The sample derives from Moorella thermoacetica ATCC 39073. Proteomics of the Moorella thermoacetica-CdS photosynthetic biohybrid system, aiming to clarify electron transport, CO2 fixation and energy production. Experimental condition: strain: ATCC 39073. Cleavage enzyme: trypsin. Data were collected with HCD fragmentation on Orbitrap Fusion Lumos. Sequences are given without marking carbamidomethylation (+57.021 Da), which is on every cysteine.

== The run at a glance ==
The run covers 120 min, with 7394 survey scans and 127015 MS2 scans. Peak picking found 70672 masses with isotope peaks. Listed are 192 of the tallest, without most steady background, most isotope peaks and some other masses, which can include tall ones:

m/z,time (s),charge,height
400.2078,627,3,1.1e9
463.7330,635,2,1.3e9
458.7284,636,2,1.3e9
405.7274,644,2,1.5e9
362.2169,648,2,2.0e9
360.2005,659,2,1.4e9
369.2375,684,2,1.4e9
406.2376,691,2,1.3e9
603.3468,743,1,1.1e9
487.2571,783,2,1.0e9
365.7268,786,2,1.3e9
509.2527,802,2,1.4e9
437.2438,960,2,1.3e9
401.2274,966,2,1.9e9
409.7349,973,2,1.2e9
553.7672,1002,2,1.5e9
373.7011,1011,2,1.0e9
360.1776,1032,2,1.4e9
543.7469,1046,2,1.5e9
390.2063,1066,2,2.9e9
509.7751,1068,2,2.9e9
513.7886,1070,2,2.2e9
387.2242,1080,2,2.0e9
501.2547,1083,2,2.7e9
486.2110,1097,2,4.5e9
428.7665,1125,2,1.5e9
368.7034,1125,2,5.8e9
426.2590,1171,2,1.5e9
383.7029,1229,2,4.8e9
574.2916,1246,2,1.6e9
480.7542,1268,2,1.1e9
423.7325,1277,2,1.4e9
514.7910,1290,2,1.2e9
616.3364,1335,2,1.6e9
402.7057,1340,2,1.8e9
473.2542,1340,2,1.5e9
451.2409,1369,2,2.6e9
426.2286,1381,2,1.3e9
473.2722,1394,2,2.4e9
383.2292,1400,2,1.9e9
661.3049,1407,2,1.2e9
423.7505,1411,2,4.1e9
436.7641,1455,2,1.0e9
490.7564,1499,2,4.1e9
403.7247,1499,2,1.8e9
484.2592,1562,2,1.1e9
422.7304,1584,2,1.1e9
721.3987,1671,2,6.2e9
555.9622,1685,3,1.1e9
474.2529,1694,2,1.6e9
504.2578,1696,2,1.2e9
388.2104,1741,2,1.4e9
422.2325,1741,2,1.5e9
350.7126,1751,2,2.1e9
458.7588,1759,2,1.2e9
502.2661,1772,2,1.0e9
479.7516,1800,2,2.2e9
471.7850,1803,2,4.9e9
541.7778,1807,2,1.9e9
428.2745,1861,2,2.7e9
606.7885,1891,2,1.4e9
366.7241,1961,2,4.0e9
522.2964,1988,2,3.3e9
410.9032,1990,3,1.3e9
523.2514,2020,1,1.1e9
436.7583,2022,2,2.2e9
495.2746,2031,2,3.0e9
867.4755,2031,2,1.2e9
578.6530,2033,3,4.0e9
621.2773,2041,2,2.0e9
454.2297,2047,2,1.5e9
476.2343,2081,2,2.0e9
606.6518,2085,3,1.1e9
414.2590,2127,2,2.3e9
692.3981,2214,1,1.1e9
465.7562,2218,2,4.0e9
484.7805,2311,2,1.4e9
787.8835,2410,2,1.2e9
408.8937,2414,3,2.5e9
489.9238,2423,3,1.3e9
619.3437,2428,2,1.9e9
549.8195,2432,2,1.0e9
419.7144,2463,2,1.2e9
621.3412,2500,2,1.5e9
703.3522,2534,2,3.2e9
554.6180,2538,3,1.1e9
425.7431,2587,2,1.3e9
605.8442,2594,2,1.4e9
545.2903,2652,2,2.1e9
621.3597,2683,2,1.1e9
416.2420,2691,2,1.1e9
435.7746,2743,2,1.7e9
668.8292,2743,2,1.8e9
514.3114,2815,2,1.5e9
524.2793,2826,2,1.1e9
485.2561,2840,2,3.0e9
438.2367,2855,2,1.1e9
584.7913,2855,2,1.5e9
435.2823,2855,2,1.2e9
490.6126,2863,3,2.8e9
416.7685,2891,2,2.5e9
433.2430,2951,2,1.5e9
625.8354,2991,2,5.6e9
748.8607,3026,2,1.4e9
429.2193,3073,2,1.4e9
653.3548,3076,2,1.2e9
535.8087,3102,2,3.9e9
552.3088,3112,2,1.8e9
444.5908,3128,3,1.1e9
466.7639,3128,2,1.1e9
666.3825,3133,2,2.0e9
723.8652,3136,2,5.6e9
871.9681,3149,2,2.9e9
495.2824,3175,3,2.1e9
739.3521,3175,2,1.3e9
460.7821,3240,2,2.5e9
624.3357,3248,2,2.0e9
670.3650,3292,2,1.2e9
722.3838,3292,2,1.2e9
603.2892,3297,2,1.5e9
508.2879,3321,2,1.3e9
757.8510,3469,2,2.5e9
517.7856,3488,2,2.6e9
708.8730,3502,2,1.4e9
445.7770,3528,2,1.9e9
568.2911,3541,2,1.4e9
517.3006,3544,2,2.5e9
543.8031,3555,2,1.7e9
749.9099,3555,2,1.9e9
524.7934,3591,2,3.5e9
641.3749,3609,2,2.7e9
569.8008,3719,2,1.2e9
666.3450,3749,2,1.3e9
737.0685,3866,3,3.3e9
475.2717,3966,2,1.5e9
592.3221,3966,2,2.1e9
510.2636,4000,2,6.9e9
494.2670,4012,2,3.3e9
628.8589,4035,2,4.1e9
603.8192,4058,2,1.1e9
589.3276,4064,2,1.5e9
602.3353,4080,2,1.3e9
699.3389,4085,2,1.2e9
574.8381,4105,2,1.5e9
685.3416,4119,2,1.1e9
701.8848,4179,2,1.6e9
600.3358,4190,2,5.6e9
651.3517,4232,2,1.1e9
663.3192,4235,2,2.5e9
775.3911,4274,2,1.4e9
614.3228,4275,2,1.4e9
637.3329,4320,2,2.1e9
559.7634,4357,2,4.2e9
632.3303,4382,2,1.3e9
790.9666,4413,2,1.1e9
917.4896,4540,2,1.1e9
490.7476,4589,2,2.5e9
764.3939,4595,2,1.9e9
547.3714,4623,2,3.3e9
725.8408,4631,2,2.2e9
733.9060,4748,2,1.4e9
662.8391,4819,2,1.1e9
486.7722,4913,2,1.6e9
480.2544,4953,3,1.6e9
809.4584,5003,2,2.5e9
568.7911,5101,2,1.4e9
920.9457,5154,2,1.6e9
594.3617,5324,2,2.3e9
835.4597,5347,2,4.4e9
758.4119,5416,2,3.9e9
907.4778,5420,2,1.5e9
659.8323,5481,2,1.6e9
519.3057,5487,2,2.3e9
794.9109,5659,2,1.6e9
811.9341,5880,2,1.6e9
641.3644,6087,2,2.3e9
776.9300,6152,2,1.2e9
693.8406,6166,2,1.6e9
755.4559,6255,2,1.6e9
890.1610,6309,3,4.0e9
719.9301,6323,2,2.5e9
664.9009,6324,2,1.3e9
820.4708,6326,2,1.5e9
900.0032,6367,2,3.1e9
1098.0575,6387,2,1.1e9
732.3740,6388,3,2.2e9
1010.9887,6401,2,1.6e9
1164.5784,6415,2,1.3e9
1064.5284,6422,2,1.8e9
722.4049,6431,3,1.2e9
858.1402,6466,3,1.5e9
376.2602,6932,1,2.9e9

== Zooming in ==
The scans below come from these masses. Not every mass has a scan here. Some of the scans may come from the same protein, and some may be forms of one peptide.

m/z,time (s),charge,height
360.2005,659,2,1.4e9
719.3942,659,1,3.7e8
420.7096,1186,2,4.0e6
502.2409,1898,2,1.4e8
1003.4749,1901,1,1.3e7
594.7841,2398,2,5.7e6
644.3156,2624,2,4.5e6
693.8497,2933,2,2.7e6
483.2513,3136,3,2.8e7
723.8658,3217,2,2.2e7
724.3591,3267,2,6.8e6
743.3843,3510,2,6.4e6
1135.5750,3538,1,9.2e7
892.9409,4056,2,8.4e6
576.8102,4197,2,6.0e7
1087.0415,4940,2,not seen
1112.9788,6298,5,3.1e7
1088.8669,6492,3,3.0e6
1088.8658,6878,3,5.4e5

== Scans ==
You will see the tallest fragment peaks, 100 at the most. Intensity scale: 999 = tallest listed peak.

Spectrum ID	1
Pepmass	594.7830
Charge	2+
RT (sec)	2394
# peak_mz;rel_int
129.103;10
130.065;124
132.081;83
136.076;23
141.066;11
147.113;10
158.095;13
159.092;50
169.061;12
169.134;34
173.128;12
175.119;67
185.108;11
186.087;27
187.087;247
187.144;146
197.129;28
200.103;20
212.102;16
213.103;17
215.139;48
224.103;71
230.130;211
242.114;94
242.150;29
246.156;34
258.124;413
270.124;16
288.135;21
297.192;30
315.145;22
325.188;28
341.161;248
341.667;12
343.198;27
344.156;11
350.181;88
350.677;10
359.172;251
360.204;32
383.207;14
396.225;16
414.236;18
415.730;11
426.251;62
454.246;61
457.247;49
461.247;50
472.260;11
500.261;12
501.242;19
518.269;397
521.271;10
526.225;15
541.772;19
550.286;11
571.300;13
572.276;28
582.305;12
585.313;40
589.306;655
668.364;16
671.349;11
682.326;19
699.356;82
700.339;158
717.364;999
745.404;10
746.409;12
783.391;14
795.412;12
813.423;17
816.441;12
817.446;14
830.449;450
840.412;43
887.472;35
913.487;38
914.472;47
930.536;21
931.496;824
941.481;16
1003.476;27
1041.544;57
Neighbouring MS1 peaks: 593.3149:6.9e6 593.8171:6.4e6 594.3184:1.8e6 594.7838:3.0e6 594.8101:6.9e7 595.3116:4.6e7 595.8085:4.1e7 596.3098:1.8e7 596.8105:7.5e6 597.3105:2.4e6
Interpretation: ANYGDYSASLK, 0.45; or anything else, 0.55
Annotation:
ion	m/z
y1-H2O	129.103
immonium Y	136.076
y1	147.113
a2	158.095
b2-NH3	169.061
b2	186.087
y6	668.364
y7	783.391
y8	840.412
y9	1003.476

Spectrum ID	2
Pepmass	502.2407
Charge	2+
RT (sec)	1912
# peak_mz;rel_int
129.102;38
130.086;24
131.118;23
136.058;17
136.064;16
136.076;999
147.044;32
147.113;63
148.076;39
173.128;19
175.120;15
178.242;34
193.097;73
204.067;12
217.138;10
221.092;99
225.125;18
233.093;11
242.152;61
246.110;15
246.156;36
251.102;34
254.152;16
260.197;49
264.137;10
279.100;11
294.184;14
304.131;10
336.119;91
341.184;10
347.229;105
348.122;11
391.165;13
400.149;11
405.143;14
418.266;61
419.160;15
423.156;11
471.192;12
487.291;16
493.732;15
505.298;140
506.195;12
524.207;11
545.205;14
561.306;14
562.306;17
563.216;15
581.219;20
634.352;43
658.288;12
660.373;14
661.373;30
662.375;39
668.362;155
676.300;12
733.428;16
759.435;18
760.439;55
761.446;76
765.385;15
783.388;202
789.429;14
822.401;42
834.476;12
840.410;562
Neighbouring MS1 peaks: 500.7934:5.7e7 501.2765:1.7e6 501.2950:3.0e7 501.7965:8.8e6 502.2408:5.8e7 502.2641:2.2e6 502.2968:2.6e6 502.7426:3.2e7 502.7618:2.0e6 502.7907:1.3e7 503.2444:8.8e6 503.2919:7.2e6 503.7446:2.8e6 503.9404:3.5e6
Interpretation: YGDYSASLK, 0.99
Annotation:
ion	m/z
y1-H2O	129.102
y1-NH3	130.086
immonium Y	136.076
y1	147.113
a2	193.097
b2	221.092
int YS-H2O	233.093
int SAS	246.110
int YS	251.102
y2	260.197
b3	336.119
y3	347.229
y4	418.266
y5-H2O	487.291
precursor-NH3++	493.732
y5	505.298
y6	668.362
y7-H2O	765.385
y7	783.388
y8-H2O	822.401
y8	840.410

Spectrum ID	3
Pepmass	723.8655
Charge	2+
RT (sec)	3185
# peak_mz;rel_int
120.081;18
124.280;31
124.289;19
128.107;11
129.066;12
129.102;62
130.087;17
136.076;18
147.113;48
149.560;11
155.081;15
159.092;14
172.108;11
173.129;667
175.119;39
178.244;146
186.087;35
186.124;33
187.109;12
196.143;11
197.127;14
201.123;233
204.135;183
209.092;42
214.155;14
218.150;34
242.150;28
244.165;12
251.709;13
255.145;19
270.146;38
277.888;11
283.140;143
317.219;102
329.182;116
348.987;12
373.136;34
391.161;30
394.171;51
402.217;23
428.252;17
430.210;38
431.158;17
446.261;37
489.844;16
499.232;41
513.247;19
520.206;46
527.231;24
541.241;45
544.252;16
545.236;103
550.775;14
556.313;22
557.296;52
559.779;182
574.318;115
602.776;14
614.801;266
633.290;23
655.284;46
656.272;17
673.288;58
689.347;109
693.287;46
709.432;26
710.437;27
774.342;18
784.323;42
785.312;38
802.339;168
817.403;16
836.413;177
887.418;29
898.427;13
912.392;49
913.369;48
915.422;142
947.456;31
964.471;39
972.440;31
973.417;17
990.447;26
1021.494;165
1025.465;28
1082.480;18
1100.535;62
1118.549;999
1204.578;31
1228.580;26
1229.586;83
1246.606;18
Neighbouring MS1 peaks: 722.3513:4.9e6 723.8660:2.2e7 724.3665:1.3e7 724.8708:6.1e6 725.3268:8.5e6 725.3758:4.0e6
Interpretation: SIQPGQFDQEIGK, 0.99
Annotation:
ion	m/z
immonium F	120.081
y1-H2O	129.102
y1-NH3	130.087
y1	147.113
int PG	155.081
a2	173.129
int GQ	186.087
y2-H2O	186.124
y2-NH3	187.109
b2	201.123
y2	204.135
int IQ-CO	214.155
int IQ	242.150
int QPG	283.140
y3	317.219
b3	329.182
int DQE	373.136
int QFD	391.161
y4-H2O	428.252
int PGQF	430.210
y4	446.261
int FDQE	520.206
int PGQFD	545.236
y10-H2O++	550.775
y5-H2O	556.313
y5-NH3	557.296
y10++	559.779
y5	574.318
y11-H2O++	614.801
y6	689.347
y7	836.413
y8-NH3	947.456
y8	964.471
y9	1021.494
y10-H2O	1100.535
y10	1118.549
y11-NH3	1229.586
y11	1246.606

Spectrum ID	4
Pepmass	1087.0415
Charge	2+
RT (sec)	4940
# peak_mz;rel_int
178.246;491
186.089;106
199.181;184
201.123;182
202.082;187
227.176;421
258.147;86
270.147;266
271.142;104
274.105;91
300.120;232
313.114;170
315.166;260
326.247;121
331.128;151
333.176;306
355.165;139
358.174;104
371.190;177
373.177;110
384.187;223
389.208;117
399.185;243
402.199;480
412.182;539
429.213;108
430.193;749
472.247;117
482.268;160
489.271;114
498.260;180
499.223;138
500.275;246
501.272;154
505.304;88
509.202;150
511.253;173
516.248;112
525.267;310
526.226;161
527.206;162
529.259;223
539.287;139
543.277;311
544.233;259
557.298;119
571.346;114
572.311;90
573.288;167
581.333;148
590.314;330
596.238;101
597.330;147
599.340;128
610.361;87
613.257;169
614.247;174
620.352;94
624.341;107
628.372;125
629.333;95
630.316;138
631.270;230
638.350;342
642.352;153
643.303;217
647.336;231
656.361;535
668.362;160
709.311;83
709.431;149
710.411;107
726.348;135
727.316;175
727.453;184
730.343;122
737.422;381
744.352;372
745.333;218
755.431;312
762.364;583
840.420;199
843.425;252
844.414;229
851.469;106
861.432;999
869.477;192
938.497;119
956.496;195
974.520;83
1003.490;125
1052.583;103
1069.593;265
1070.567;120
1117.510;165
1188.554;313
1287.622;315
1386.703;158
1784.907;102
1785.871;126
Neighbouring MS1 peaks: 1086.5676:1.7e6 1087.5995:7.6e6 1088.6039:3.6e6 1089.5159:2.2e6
Compared with scan 2, this peptide measures about 1169.60 Da heavier. Recurring here: scan 2's y5, y6 and y8.
Interpretation: STVTPSDVVVANYGDYSASLK, 0.90
Annotation:
ion	m/z
b3-H2O	270.147
b4-H2O	371.190
b4	389.208
y5	505.304
b6	573.288
y6	668.362
y8	840.420
y16++	844.414
y9	1003.490
y10	1117.510
y11	1188.554
y12	1287.622
y13	1386.703

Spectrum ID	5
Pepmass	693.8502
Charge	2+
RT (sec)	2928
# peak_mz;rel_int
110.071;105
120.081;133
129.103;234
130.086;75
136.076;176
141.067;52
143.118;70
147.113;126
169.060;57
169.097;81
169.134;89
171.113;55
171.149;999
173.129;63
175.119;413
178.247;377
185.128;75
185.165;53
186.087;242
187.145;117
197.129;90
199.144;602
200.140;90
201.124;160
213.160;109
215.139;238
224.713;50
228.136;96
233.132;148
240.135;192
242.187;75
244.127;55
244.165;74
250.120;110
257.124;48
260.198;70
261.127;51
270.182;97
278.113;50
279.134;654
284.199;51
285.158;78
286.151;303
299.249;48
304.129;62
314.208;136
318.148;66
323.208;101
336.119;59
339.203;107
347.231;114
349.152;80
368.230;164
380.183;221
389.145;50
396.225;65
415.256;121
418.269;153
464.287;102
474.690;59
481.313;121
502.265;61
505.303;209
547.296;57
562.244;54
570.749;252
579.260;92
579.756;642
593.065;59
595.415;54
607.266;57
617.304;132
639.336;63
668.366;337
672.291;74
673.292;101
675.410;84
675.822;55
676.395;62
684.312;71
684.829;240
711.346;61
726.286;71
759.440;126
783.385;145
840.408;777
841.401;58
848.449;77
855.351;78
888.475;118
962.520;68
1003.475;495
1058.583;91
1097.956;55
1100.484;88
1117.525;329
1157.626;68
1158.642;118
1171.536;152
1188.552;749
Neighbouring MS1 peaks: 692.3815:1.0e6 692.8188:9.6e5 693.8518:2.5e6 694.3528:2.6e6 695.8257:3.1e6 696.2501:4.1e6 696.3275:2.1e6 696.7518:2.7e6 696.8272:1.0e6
Compared with scan 2, the neutral mass is about 383.22 Da heavier. Shared peaks include that scan's y1, y2, y3, y4, y5, y6, y7 and y8.
Interpretation: VVANYGDYSASLK, 0.99
Annotation:
ion	m/z
y1-H2O	129.103
y1-NH3	130.086
immonium Y	136.076
y1	147.113
a2	171.149
b2	199.144
a3	242.187
y2	260.198
b3	270.182
int VAN	285.158
int YGD	336.119
y3	347.231
int ANY	349.152
y4	418.269
y5	505.303
b5	547.296
y6	668.366
y7	783.385
y8	840.408
y9	1003.475
y10-NH3	1100.484
y10	1117.525
y11-NH3	1171.536
y11	1188.552

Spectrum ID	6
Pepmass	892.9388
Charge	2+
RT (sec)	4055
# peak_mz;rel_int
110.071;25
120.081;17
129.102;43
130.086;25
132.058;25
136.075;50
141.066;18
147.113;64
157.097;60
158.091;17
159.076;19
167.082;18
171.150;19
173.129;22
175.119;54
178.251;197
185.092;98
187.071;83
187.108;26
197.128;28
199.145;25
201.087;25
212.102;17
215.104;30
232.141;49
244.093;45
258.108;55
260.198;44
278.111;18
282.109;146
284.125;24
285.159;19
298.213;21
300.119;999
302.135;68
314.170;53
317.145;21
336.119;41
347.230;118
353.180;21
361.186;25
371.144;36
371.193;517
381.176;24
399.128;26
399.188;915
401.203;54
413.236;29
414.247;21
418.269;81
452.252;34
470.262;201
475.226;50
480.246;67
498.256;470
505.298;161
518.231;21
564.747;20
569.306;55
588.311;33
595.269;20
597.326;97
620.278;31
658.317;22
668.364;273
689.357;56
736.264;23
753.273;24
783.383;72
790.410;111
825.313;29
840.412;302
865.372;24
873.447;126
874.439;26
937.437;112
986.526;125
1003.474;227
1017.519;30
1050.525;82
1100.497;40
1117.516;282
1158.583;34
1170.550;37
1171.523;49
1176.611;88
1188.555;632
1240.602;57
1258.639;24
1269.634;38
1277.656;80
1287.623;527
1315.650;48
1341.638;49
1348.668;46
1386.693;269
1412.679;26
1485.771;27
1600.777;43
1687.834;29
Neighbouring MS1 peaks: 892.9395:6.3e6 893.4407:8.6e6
Relative to scan 4, this peptide measures about 388.21 Da lighter. The peaks in common include that scan's y5, y8, y9, y11, y12 and y13.
Interpretation: PSDVVVANYGDYSASLK, 0.99
Annotation:
ion	m/z
y1-H2O	129.102
y1-NH3	130.086
immonium Y	136.075
int SA-H2O	141.066
y1	147.113
a2	157.097
int SA	159.076
b2-H2O	167.082
int VV-CO	171.150
b2	185.092
int DV-CO	187.108
int VV	199.145
int DV	215.104
y2	260.198
b3-H2O	282.109
int SDV-H2O	284.125
int VAN	285.159
int VVV	298.213
b3	300.119
int SDV	302.135
int DVV	314.170
int YGD	336.119
y3	347.230
a4	371.193
b4-H2O	381.176
b4	399.188
int SDVV	401.203
y4	418.269
a5	470.262
b5-H2O	480.246
b5	498.256
y5	505.298
b6	597.326
b7	668.364
y7	783.383
y8	840.412
y9	1003.474
b11-NH3	1100.497
b11	1117.516
y11-H2O	1170.550
y11-NH3	1171.523
y11	1188.555
y12	1287.623
y13	1386.693
y14	1485.771
y15	1600.777
y16	1687.834

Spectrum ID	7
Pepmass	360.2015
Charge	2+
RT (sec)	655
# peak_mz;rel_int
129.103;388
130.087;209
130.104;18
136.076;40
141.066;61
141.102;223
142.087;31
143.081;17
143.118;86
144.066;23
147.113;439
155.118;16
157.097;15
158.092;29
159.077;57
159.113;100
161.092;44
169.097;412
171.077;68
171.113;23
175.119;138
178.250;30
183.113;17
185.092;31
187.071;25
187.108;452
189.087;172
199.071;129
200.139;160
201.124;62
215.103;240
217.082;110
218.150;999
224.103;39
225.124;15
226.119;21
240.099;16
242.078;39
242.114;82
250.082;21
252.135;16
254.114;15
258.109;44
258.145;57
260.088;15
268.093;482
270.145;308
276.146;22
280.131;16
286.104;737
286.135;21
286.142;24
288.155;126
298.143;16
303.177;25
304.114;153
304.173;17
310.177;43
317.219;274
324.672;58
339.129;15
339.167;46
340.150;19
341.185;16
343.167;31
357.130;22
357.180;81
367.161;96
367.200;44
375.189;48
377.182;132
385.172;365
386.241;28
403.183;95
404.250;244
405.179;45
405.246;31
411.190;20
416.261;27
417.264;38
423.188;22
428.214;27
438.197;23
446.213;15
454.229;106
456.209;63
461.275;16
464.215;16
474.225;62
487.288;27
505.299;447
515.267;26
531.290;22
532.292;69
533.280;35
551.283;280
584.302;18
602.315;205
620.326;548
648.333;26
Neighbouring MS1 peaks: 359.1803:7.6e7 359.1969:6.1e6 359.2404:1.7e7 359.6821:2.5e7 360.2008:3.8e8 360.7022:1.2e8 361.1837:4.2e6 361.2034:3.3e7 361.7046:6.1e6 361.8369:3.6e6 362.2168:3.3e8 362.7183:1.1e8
Interpretation: VDTSVAK, 0.99
Annotation:
ion	m/z
y1-H2O	129.103
y1-NH3	130.087
int VA-CO	143.118
y1	147.113
int TS-CO	161.092
int TS-H2O	171.077
int VA	171.113
a2	187.108
int TS	189.087
int DT-H2O	199.071
y2-H2O	200.139
y2-NH3	201.124
b2	215.103
int DT	217.082
y2	218.150
int SVA	258.145
int DTS-H2O	286.104
a3	288.155
b3-H2O	298.143
int DTS	304.114
y3	317.219
a4	375.189
b4-H2O	385.172
y4-H2O	386.241
b4	403.183
y4	404.250
y5-H2O	487.288
y5	505.299
y6-H2O	602.315
y6	620.326
Probably co-isolated: APPSGYK, charge 2, m/z 360.19; its peaks: b2 169.097, y2 310.177, y3 367.200, y4 454.229, y5 551.283, y6 648.333

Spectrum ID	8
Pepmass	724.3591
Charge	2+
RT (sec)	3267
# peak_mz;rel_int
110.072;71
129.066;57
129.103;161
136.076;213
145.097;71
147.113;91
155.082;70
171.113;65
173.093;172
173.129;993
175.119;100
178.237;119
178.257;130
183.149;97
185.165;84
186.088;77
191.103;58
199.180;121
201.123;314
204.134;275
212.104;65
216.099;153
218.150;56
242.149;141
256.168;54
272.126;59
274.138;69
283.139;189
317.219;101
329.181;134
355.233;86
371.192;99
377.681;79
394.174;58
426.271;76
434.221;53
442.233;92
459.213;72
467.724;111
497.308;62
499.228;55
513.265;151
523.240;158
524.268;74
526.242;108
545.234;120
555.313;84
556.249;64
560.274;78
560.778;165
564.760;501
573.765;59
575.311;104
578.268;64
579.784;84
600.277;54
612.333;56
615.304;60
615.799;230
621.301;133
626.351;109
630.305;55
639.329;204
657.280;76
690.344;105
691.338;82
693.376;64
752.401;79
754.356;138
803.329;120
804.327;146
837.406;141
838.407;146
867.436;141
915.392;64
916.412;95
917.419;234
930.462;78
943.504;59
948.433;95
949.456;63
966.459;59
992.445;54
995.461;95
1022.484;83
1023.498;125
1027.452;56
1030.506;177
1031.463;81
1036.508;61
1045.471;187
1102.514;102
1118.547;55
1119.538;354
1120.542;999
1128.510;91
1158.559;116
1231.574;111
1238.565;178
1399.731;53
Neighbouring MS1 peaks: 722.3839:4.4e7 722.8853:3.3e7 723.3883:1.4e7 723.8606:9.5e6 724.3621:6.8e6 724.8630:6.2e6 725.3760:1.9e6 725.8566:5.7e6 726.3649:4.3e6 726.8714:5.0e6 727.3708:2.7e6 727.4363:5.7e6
Compared with scan 3, the neutral mass is about 0.99 Da heavier. Shared peaks include that scan's b2, b3, y1, y2 and y3. Shifted by that mass: scan 3's y5 to 575.311, y6 to 690.344, y7 to 837.406, y9 to 1022.484, y10 to 1119.538.
Interpretation: SIQPGQFDQ[Deamidated]EIGK, 0.95
Annotation:
ion	m/z
y1-H2O	129.103
y1	147.113
a2	173.129
b2	201.123
y2	204.134
int QPG	283.139
y3	317.219
b3	329.181
int PGQFD	545.234
y10++	560.274
y5	575.311
y11-H2O++	615.304
y11-NH3++	615.799
y6	690.344
y7	837.406
y7 M+1	838.407
y8-NH3	948.433
y9	1022.484
y10-NH3	1102.514
y10	1119.538

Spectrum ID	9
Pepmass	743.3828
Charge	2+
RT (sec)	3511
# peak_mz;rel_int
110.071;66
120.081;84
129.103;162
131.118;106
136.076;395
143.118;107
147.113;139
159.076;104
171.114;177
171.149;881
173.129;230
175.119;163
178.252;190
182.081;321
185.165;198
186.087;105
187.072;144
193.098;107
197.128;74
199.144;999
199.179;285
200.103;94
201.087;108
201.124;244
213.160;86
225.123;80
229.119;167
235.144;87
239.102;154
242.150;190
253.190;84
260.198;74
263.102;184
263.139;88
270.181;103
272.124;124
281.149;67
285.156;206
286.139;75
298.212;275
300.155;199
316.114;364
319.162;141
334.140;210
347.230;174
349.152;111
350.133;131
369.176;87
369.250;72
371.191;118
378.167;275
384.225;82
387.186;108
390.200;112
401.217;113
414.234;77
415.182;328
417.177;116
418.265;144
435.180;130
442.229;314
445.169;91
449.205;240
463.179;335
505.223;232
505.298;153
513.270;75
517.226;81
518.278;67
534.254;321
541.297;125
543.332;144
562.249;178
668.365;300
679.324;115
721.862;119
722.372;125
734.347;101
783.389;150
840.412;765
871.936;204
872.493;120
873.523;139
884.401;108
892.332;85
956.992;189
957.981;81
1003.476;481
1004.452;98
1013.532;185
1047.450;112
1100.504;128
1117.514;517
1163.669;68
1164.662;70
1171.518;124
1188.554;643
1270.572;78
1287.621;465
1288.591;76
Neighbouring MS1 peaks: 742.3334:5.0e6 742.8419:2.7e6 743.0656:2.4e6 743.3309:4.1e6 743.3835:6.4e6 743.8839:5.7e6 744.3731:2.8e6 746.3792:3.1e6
Against scan 5, the neutral mass is about 99.07 Da heavier. The peaks in common include that scan's y4, y5, y6, y7, y8, y9, y10 and y11. Shifted by that mass: scan 5's b3 to 369.250 (b4 here).
Interpretation: VVVANYGDYSASLK, 0.99
Annotation:
ion	m/z
y1-H2O	129.103
immonium Y	136.076
y1	147.113
a2	171.149
b2	199.144
y2	260.198
int VVA	270.181
int VAN	285.156
b3	298.212
y3	347.230
int ANY	349.152
b4	369.250
int VVAN	384.225
y4	418.265
y5	505.298
y6	668.365
y7	783.389
y8	840.412
y9	1003.476
y10-NH3	1100.504
y10	1117.514
y11-NH3	1171.518
y11	1188.554
y12	1287.621

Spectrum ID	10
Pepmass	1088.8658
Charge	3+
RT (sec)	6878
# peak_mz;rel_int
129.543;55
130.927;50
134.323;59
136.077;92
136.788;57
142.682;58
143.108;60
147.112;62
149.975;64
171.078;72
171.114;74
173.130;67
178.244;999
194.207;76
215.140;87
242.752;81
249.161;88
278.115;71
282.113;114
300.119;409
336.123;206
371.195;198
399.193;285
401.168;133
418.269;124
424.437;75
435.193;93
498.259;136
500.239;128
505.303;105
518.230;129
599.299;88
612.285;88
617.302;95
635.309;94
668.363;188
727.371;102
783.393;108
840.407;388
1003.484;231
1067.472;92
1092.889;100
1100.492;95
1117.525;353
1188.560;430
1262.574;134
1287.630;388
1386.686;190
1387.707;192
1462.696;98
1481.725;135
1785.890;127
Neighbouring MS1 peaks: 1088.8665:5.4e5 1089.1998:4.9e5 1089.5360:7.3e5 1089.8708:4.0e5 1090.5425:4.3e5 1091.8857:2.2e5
Against scan 4, this peptide measures about 1091.51 Da heavier. The peaks in common include scan 4's y5, y6, y8, y9, y10, y11, y12 and y13.
Interpretation: YGDVTVTLGGESTVTPSDVVVANYGDYSASLK, 0.90
Annotation:
ion	m/z
immonium Y	136.077
y1	147.112
int LG	171.114
int TL	215.140
int NY	278.115
int PSD	300.119
b3	336.123
int PSDV	399.193
int TPSD	401.168
y4	418.269
b4	435.193
int PSDVV	498.259
y5	505.303
b5-H2O	518.230
b6-H2O	617.302
b6	635.309
y6	668.363
y7	783.393
y8	840.407
y9	1003.484
y10-NH3	1100.492
y10	1117.525
y11	1188.560
b13-H2O	1262.574
y12	1287.630
y13	1386.686
b15-H2O	1462.696

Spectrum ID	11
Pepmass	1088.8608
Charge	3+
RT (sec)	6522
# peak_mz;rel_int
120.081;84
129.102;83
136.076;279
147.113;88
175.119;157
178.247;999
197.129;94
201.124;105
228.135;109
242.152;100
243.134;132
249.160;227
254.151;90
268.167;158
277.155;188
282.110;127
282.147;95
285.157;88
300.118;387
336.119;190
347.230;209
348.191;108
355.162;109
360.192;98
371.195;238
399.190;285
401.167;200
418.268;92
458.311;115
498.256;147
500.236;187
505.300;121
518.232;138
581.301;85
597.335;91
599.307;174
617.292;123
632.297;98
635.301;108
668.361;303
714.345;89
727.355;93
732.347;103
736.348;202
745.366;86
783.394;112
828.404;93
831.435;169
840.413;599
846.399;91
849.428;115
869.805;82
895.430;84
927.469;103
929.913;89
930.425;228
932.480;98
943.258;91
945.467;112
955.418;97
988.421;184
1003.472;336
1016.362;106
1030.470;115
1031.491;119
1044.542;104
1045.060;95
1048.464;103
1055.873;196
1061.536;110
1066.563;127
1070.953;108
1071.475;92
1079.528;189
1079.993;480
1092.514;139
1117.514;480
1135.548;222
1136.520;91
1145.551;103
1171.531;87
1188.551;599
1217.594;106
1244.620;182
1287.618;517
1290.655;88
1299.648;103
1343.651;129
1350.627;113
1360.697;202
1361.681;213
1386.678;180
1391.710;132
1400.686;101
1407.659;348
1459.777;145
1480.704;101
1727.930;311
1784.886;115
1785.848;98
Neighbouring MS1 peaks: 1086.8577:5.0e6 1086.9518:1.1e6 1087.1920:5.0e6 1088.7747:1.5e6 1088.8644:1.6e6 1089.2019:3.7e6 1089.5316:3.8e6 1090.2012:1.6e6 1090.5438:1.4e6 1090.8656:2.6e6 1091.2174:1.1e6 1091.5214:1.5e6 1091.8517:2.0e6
The same precursor as scan 10, but 6 min earlier. The peaks in common include that scan's y6, y7, y8, y9, y10, y11, y12 and y13.
Interpretation: YGDVTVTLGGESTVTPSDVVVANYGDYSASLK, 0.99
Annotation:
ion	m/z
y1-H2O	129.102
immonium Y	136.076
y1	147.113
y4-NH3++	201.124
int LGG	228.135
int PSD-H2O	282.110
int VAN	285.157
int PSD	300.118
b3	336.119
y3	347.230
int PSDV	399.190
int TPSD	401.167
y4	418.268
int PSDVV	498.256
y5	505.300
b5-H2O	518.232
b6-H2O	617.292
b6	635.301
y6	668.361
b7	736.348
y7	783.394
b8-H2O	831.435
y8	840.413
b8	849.428
b10-H2O	945.467
y9	1003.472
b11	1092.514
y10	1117.514
y11-NH3	1171.531
y11	1188.551
y12	1287.618
b14-H2O	1361.681
y13	1386.678
b15	1480.704
y17	1784.886

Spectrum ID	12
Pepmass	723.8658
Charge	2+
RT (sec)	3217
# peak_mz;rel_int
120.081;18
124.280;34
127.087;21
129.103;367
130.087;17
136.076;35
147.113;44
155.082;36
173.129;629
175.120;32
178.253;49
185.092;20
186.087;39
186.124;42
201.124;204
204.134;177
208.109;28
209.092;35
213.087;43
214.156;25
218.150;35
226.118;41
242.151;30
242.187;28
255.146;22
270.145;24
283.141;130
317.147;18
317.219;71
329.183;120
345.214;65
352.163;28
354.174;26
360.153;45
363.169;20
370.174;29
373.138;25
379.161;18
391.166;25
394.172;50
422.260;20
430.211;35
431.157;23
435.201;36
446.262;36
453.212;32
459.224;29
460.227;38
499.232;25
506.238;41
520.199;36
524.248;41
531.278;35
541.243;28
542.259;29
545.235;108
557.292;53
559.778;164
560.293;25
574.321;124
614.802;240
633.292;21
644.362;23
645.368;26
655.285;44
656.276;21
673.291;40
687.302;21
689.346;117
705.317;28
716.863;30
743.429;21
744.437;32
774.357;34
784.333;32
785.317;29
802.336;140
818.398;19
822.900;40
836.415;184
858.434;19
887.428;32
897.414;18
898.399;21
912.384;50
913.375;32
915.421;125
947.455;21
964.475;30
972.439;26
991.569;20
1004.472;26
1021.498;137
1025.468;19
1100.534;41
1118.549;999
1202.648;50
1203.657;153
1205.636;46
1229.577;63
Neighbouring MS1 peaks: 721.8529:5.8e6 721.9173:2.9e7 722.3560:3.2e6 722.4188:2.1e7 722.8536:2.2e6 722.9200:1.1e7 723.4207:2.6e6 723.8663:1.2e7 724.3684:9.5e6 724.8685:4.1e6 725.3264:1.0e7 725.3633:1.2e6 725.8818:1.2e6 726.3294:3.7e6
Same precursor as scan 3. Recurring here: that scan's y4, y5, y6, y7, y8, y9, y10 and y10++.
Interpretation: SIQPGQFDQEIGK, 0.99
Annotation:
ion	m/z
immonium F	120.081
int PG-CO	127.087
y1-H2O	129.103
y1-NH3	130.087
y1	147.113
int PG	155.082
a2	173.129
int GQ	186.087
y2-H2O	186.124
b2	201.124
y2	204.134
int IQ-CO	214.156
int QP	226.118
int IQ	242.151
int QPG	283.141
y3	317.219
b3	329.183
int DQE	373.138
int PGQF	430.211
y4	446.262
int PGQFD	545.235
y5-NH3	557.292
y10++	559.778
y5	574.321
y11-H2O++	614.802
int PGQFDQ	673.291
y6	689.346
y7-H2O	818.398
y7	836.415
y8-NH3	947.455
y8	964.475
y9-NH3	1004.472
y9	1021.498
y10-H2O	1100.534
y10	1118.549
y11-NH3	1229.577

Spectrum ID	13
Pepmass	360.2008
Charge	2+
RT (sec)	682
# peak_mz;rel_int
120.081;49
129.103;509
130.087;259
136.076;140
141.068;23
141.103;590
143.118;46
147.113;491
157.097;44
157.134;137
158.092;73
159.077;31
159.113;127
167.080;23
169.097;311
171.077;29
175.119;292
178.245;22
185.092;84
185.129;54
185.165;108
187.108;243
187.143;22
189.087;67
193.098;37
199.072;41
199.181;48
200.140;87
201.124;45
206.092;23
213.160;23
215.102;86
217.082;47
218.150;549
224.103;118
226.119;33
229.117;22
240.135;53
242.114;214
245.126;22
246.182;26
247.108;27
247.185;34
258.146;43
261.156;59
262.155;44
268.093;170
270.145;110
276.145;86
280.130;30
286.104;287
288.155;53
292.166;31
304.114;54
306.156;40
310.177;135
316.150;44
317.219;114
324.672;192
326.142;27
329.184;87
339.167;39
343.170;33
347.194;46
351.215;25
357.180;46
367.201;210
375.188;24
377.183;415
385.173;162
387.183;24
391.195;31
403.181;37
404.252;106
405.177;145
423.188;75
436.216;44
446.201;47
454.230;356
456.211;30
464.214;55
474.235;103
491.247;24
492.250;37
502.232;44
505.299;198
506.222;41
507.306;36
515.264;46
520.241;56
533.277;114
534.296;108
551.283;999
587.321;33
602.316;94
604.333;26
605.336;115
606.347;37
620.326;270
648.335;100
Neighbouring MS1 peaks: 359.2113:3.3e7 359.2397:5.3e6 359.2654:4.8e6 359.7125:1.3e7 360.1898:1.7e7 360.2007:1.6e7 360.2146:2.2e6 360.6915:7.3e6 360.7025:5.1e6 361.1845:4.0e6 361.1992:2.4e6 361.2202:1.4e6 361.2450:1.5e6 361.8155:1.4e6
The same precursor as scan 7 and at about the same time. Shared peaks include scan 7's b2, b4, y1, y2, y3, y4, y5 and y6.
Interpretation: VDTSVAK, 0.99
Annotation:
ion	m/z
y1-H2O	129.103
y1-NH3	130.087
y1	147.113
a2	187.108
y2-H2O	200.140
y2-NH3	201.124
b2	215.102
y2	218.150
int SVA-H2O	240.135
int SVA	258.146
int DTS-H2O	286.104
a3	288.155
int DTS	304.114
b3	316.150
y3	317.219
a4	375.188
b4-H2O	385.173
b4	403.181
y4	404.252
y5	505.299
y6-H2O	602.316
y6	620.326
Probably co-isolated: APPSGYK, charge 2, m/z 360.19; its peaks: b2 169.097, y2 310.177, y3 367.201, y4 454.230, y5 551.283, y6 648.335

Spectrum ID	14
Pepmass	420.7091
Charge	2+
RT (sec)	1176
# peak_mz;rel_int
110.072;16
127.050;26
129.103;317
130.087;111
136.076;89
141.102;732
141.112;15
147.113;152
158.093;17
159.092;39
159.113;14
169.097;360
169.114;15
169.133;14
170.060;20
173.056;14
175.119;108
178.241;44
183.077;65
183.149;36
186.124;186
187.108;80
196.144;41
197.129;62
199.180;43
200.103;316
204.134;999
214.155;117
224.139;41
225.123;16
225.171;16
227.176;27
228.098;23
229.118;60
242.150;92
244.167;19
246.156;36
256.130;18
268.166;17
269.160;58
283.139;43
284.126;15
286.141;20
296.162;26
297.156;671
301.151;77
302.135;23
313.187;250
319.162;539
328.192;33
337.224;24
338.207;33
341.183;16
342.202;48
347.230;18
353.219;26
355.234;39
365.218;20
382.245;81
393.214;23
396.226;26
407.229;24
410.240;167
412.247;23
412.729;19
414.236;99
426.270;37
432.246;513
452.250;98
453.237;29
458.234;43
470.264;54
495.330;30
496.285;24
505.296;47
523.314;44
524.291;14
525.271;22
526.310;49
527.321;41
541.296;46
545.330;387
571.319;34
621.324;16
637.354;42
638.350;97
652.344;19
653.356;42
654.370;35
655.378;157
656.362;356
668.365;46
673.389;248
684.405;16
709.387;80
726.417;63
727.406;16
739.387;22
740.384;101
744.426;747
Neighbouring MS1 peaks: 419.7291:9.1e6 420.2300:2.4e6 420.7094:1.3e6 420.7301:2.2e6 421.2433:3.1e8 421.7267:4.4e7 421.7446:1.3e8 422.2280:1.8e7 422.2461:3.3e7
Interpretation: GDYSASLK, 0.30; or anything else, 0.70
Annotation:
ion	m/z
y1-H2O	129.103
y1-NH3	130.087
immonium Y	136.076
y1	147.113
b2	173.056
y3	347.230
y5	505.296
y6	668.365

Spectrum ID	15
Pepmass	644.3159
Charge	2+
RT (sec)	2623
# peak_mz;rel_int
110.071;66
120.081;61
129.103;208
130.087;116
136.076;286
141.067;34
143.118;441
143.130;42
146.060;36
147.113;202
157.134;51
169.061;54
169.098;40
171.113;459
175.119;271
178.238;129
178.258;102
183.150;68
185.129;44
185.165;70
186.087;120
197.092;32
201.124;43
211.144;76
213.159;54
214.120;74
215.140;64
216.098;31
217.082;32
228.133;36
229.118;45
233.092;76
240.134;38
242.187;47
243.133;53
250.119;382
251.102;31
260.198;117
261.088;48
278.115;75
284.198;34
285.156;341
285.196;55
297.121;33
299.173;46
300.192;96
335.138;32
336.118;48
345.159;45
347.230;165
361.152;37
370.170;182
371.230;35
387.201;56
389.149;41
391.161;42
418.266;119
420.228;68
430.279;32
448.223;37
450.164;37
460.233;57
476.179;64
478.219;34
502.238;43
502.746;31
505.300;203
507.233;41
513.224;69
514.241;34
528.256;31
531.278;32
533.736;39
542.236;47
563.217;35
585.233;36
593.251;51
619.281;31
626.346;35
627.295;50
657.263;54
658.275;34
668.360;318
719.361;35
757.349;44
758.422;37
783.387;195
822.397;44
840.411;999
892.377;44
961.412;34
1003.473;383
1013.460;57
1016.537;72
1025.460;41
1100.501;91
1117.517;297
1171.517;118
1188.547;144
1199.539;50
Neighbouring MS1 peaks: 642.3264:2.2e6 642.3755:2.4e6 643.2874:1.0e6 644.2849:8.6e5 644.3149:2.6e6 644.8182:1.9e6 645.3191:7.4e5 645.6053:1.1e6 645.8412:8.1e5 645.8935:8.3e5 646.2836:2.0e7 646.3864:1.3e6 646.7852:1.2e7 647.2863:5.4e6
Relative to scan 5, the neutral mass is about 99.07 Da lighter. Shared peaks include scan 5's y4, y5, y6, y7, y8, y9, y10 and y11. Shifted by that mass: that scan's b3 to 171.113 (b2 here), b5 to 448.223 (b4 here).
Interpretation: VANYGDYSASLK, 0.99
Annotation:
ion	m/z
y1-H2O	129.103
y1-NH3	130.087
immonium Y	136.076
a2	143.118
y1	147.113
b2	171.113
int AN	186.087
int SL	201.124
int YS-H2O	233.092
y2-H2O	242.187
int NY-CO	250.119
int YS	251.102
y2	260.198
int NY	278.115
b3	285.156
int YGD	336.118
y3	347.230
y4	418.266
a4	420.228
b4	448.223
int NYGD	450.164
y9++	502.238
y5	505.300
y6	668.360
y7	783.387
y8-H2O	822.397
y8	840.411
y9	1003.473
y10-NH3	1100.501
y10	1117.517
y11-NH3	1171.517
y11	1188.547

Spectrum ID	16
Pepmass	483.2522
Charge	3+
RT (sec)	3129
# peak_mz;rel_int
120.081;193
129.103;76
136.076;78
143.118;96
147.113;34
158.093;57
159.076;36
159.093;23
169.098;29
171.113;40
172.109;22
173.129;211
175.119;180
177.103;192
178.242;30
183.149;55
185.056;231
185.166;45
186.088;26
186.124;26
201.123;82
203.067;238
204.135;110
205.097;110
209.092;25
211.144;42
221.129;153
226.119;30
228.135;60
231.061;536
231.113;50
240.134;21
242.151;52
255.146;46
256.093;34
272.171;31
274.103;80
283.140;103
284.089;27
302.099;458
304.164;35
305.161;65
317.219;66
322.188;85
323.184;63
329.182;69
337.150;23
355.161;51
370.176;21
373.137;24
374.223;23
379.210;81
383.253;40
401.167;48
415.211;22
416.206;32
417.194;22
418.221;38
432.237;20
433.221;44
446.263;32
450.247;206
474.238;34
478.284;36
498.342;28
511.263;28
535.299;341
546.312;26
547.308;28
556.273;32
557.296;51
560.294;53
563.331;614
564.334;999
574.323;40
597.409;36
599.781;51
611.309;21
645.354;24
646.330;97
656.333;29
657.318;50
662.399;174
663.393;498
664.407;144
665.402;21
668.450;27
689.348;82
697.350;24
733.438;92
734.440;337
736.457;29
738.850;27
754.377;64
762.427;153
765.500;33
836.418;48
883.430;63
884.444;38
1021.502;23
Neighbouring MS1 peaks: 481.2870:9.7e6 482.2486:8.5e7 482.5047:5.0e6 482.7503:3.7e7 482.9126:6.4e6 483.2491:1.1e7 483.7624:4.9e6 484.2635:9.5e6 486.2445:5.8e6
Interpretation: SIQPGQFDQEIGK as its M+1 isotope, 0.90
Annotation:
ion	m/z
immonium F	120.081
y1-H2O	129.103
y1	147.113
a2	173.129
y2-H2O	186.124
b2	201.123
y2	204.135
y3	317.219
b3	329.182
y11+++	416.206
y4	446.263
y5-NH3	557.296
y5	574.323
y6	689.348
y7	836.418
y9	1021.502

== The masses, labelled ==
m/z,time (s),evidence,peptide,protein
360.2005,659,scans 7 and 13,VDTSVAK,Copper amine oxidase-like protein (Q2RG10)
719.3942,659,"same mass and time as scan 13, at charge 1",VDTSVAK,Copper amine oxidase-like protein (Q2RG10)
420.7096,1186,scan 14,GDYSASLK (only a guess),"Copper amine oxidase-like protein (Q2RG10), if the peptide is right"
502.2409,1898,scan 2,YGDYSASLK,Copper amine oxidase-like protein (Q2RG10)
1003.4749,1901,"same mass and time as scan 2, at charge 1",YGDYSASLK,Copper amine oxidase-like protein (Q2RG10)
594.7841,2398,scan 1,ANYGDYSASLK (only a guess),"Copper amine oxidase-like protein (Q2RG10), if the peptide is right"
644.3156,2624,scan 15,VANYGDYSASLK,Copper amine oxidase-like protein (Q2RG10)
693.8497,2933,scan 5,VVANYGDYSASLK,Copper amine oxidase-like protein (Q2RG10)
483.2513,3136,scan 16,SIQPGQFDQEIGK as its M+1 isotope,Copper amine oxidase-like protein (Q2RG10)
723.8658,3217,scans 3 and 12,SIQPGQFDQEIGK,Copper amine oxidase-like protein (Q2RG10)
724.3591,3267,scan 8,SIQPGQFDQ[Deamidated]EIGK,Copper amine oxidase-like protein (Q2RG10)
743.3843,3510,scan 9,VVVANYGDYSASLK,Copper amine oxidase-like protein (Q2RG10)
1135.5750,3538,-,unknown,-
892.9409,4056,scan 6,PSDVVVANYGDYSASLK,Copper amine oxidase-like protein (Q2RG10)
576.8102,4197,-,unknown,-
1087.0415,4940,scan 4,STVTPSDVVVANYGDYSASLK,Copper amine oxidase-like protein (Q2RG10)
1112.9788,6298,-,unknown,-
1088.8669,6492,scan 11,YGDVTVTLGGESTVTPSDVVVANYGDYSASLK,Copper amine oxidase-like protein (Q2RG10)
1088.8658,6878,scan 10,YGDVTVTLGGESTVTPSDVVVANYGDYSASLK,Copper amine oxidase-like protein (Q2RG10)

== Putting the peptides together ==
- Scans 2, 3, 4, 5, 6, 7, 8, 9, 10, 11, 12, 13, 15 and 16: 9 peptides of Copper amine oxidase-like protein (Moth_2343, Q2RG10). These scans cover residues 287-325 and 331-343 of its 751 residues. Scans 1 and 14 may belong here too.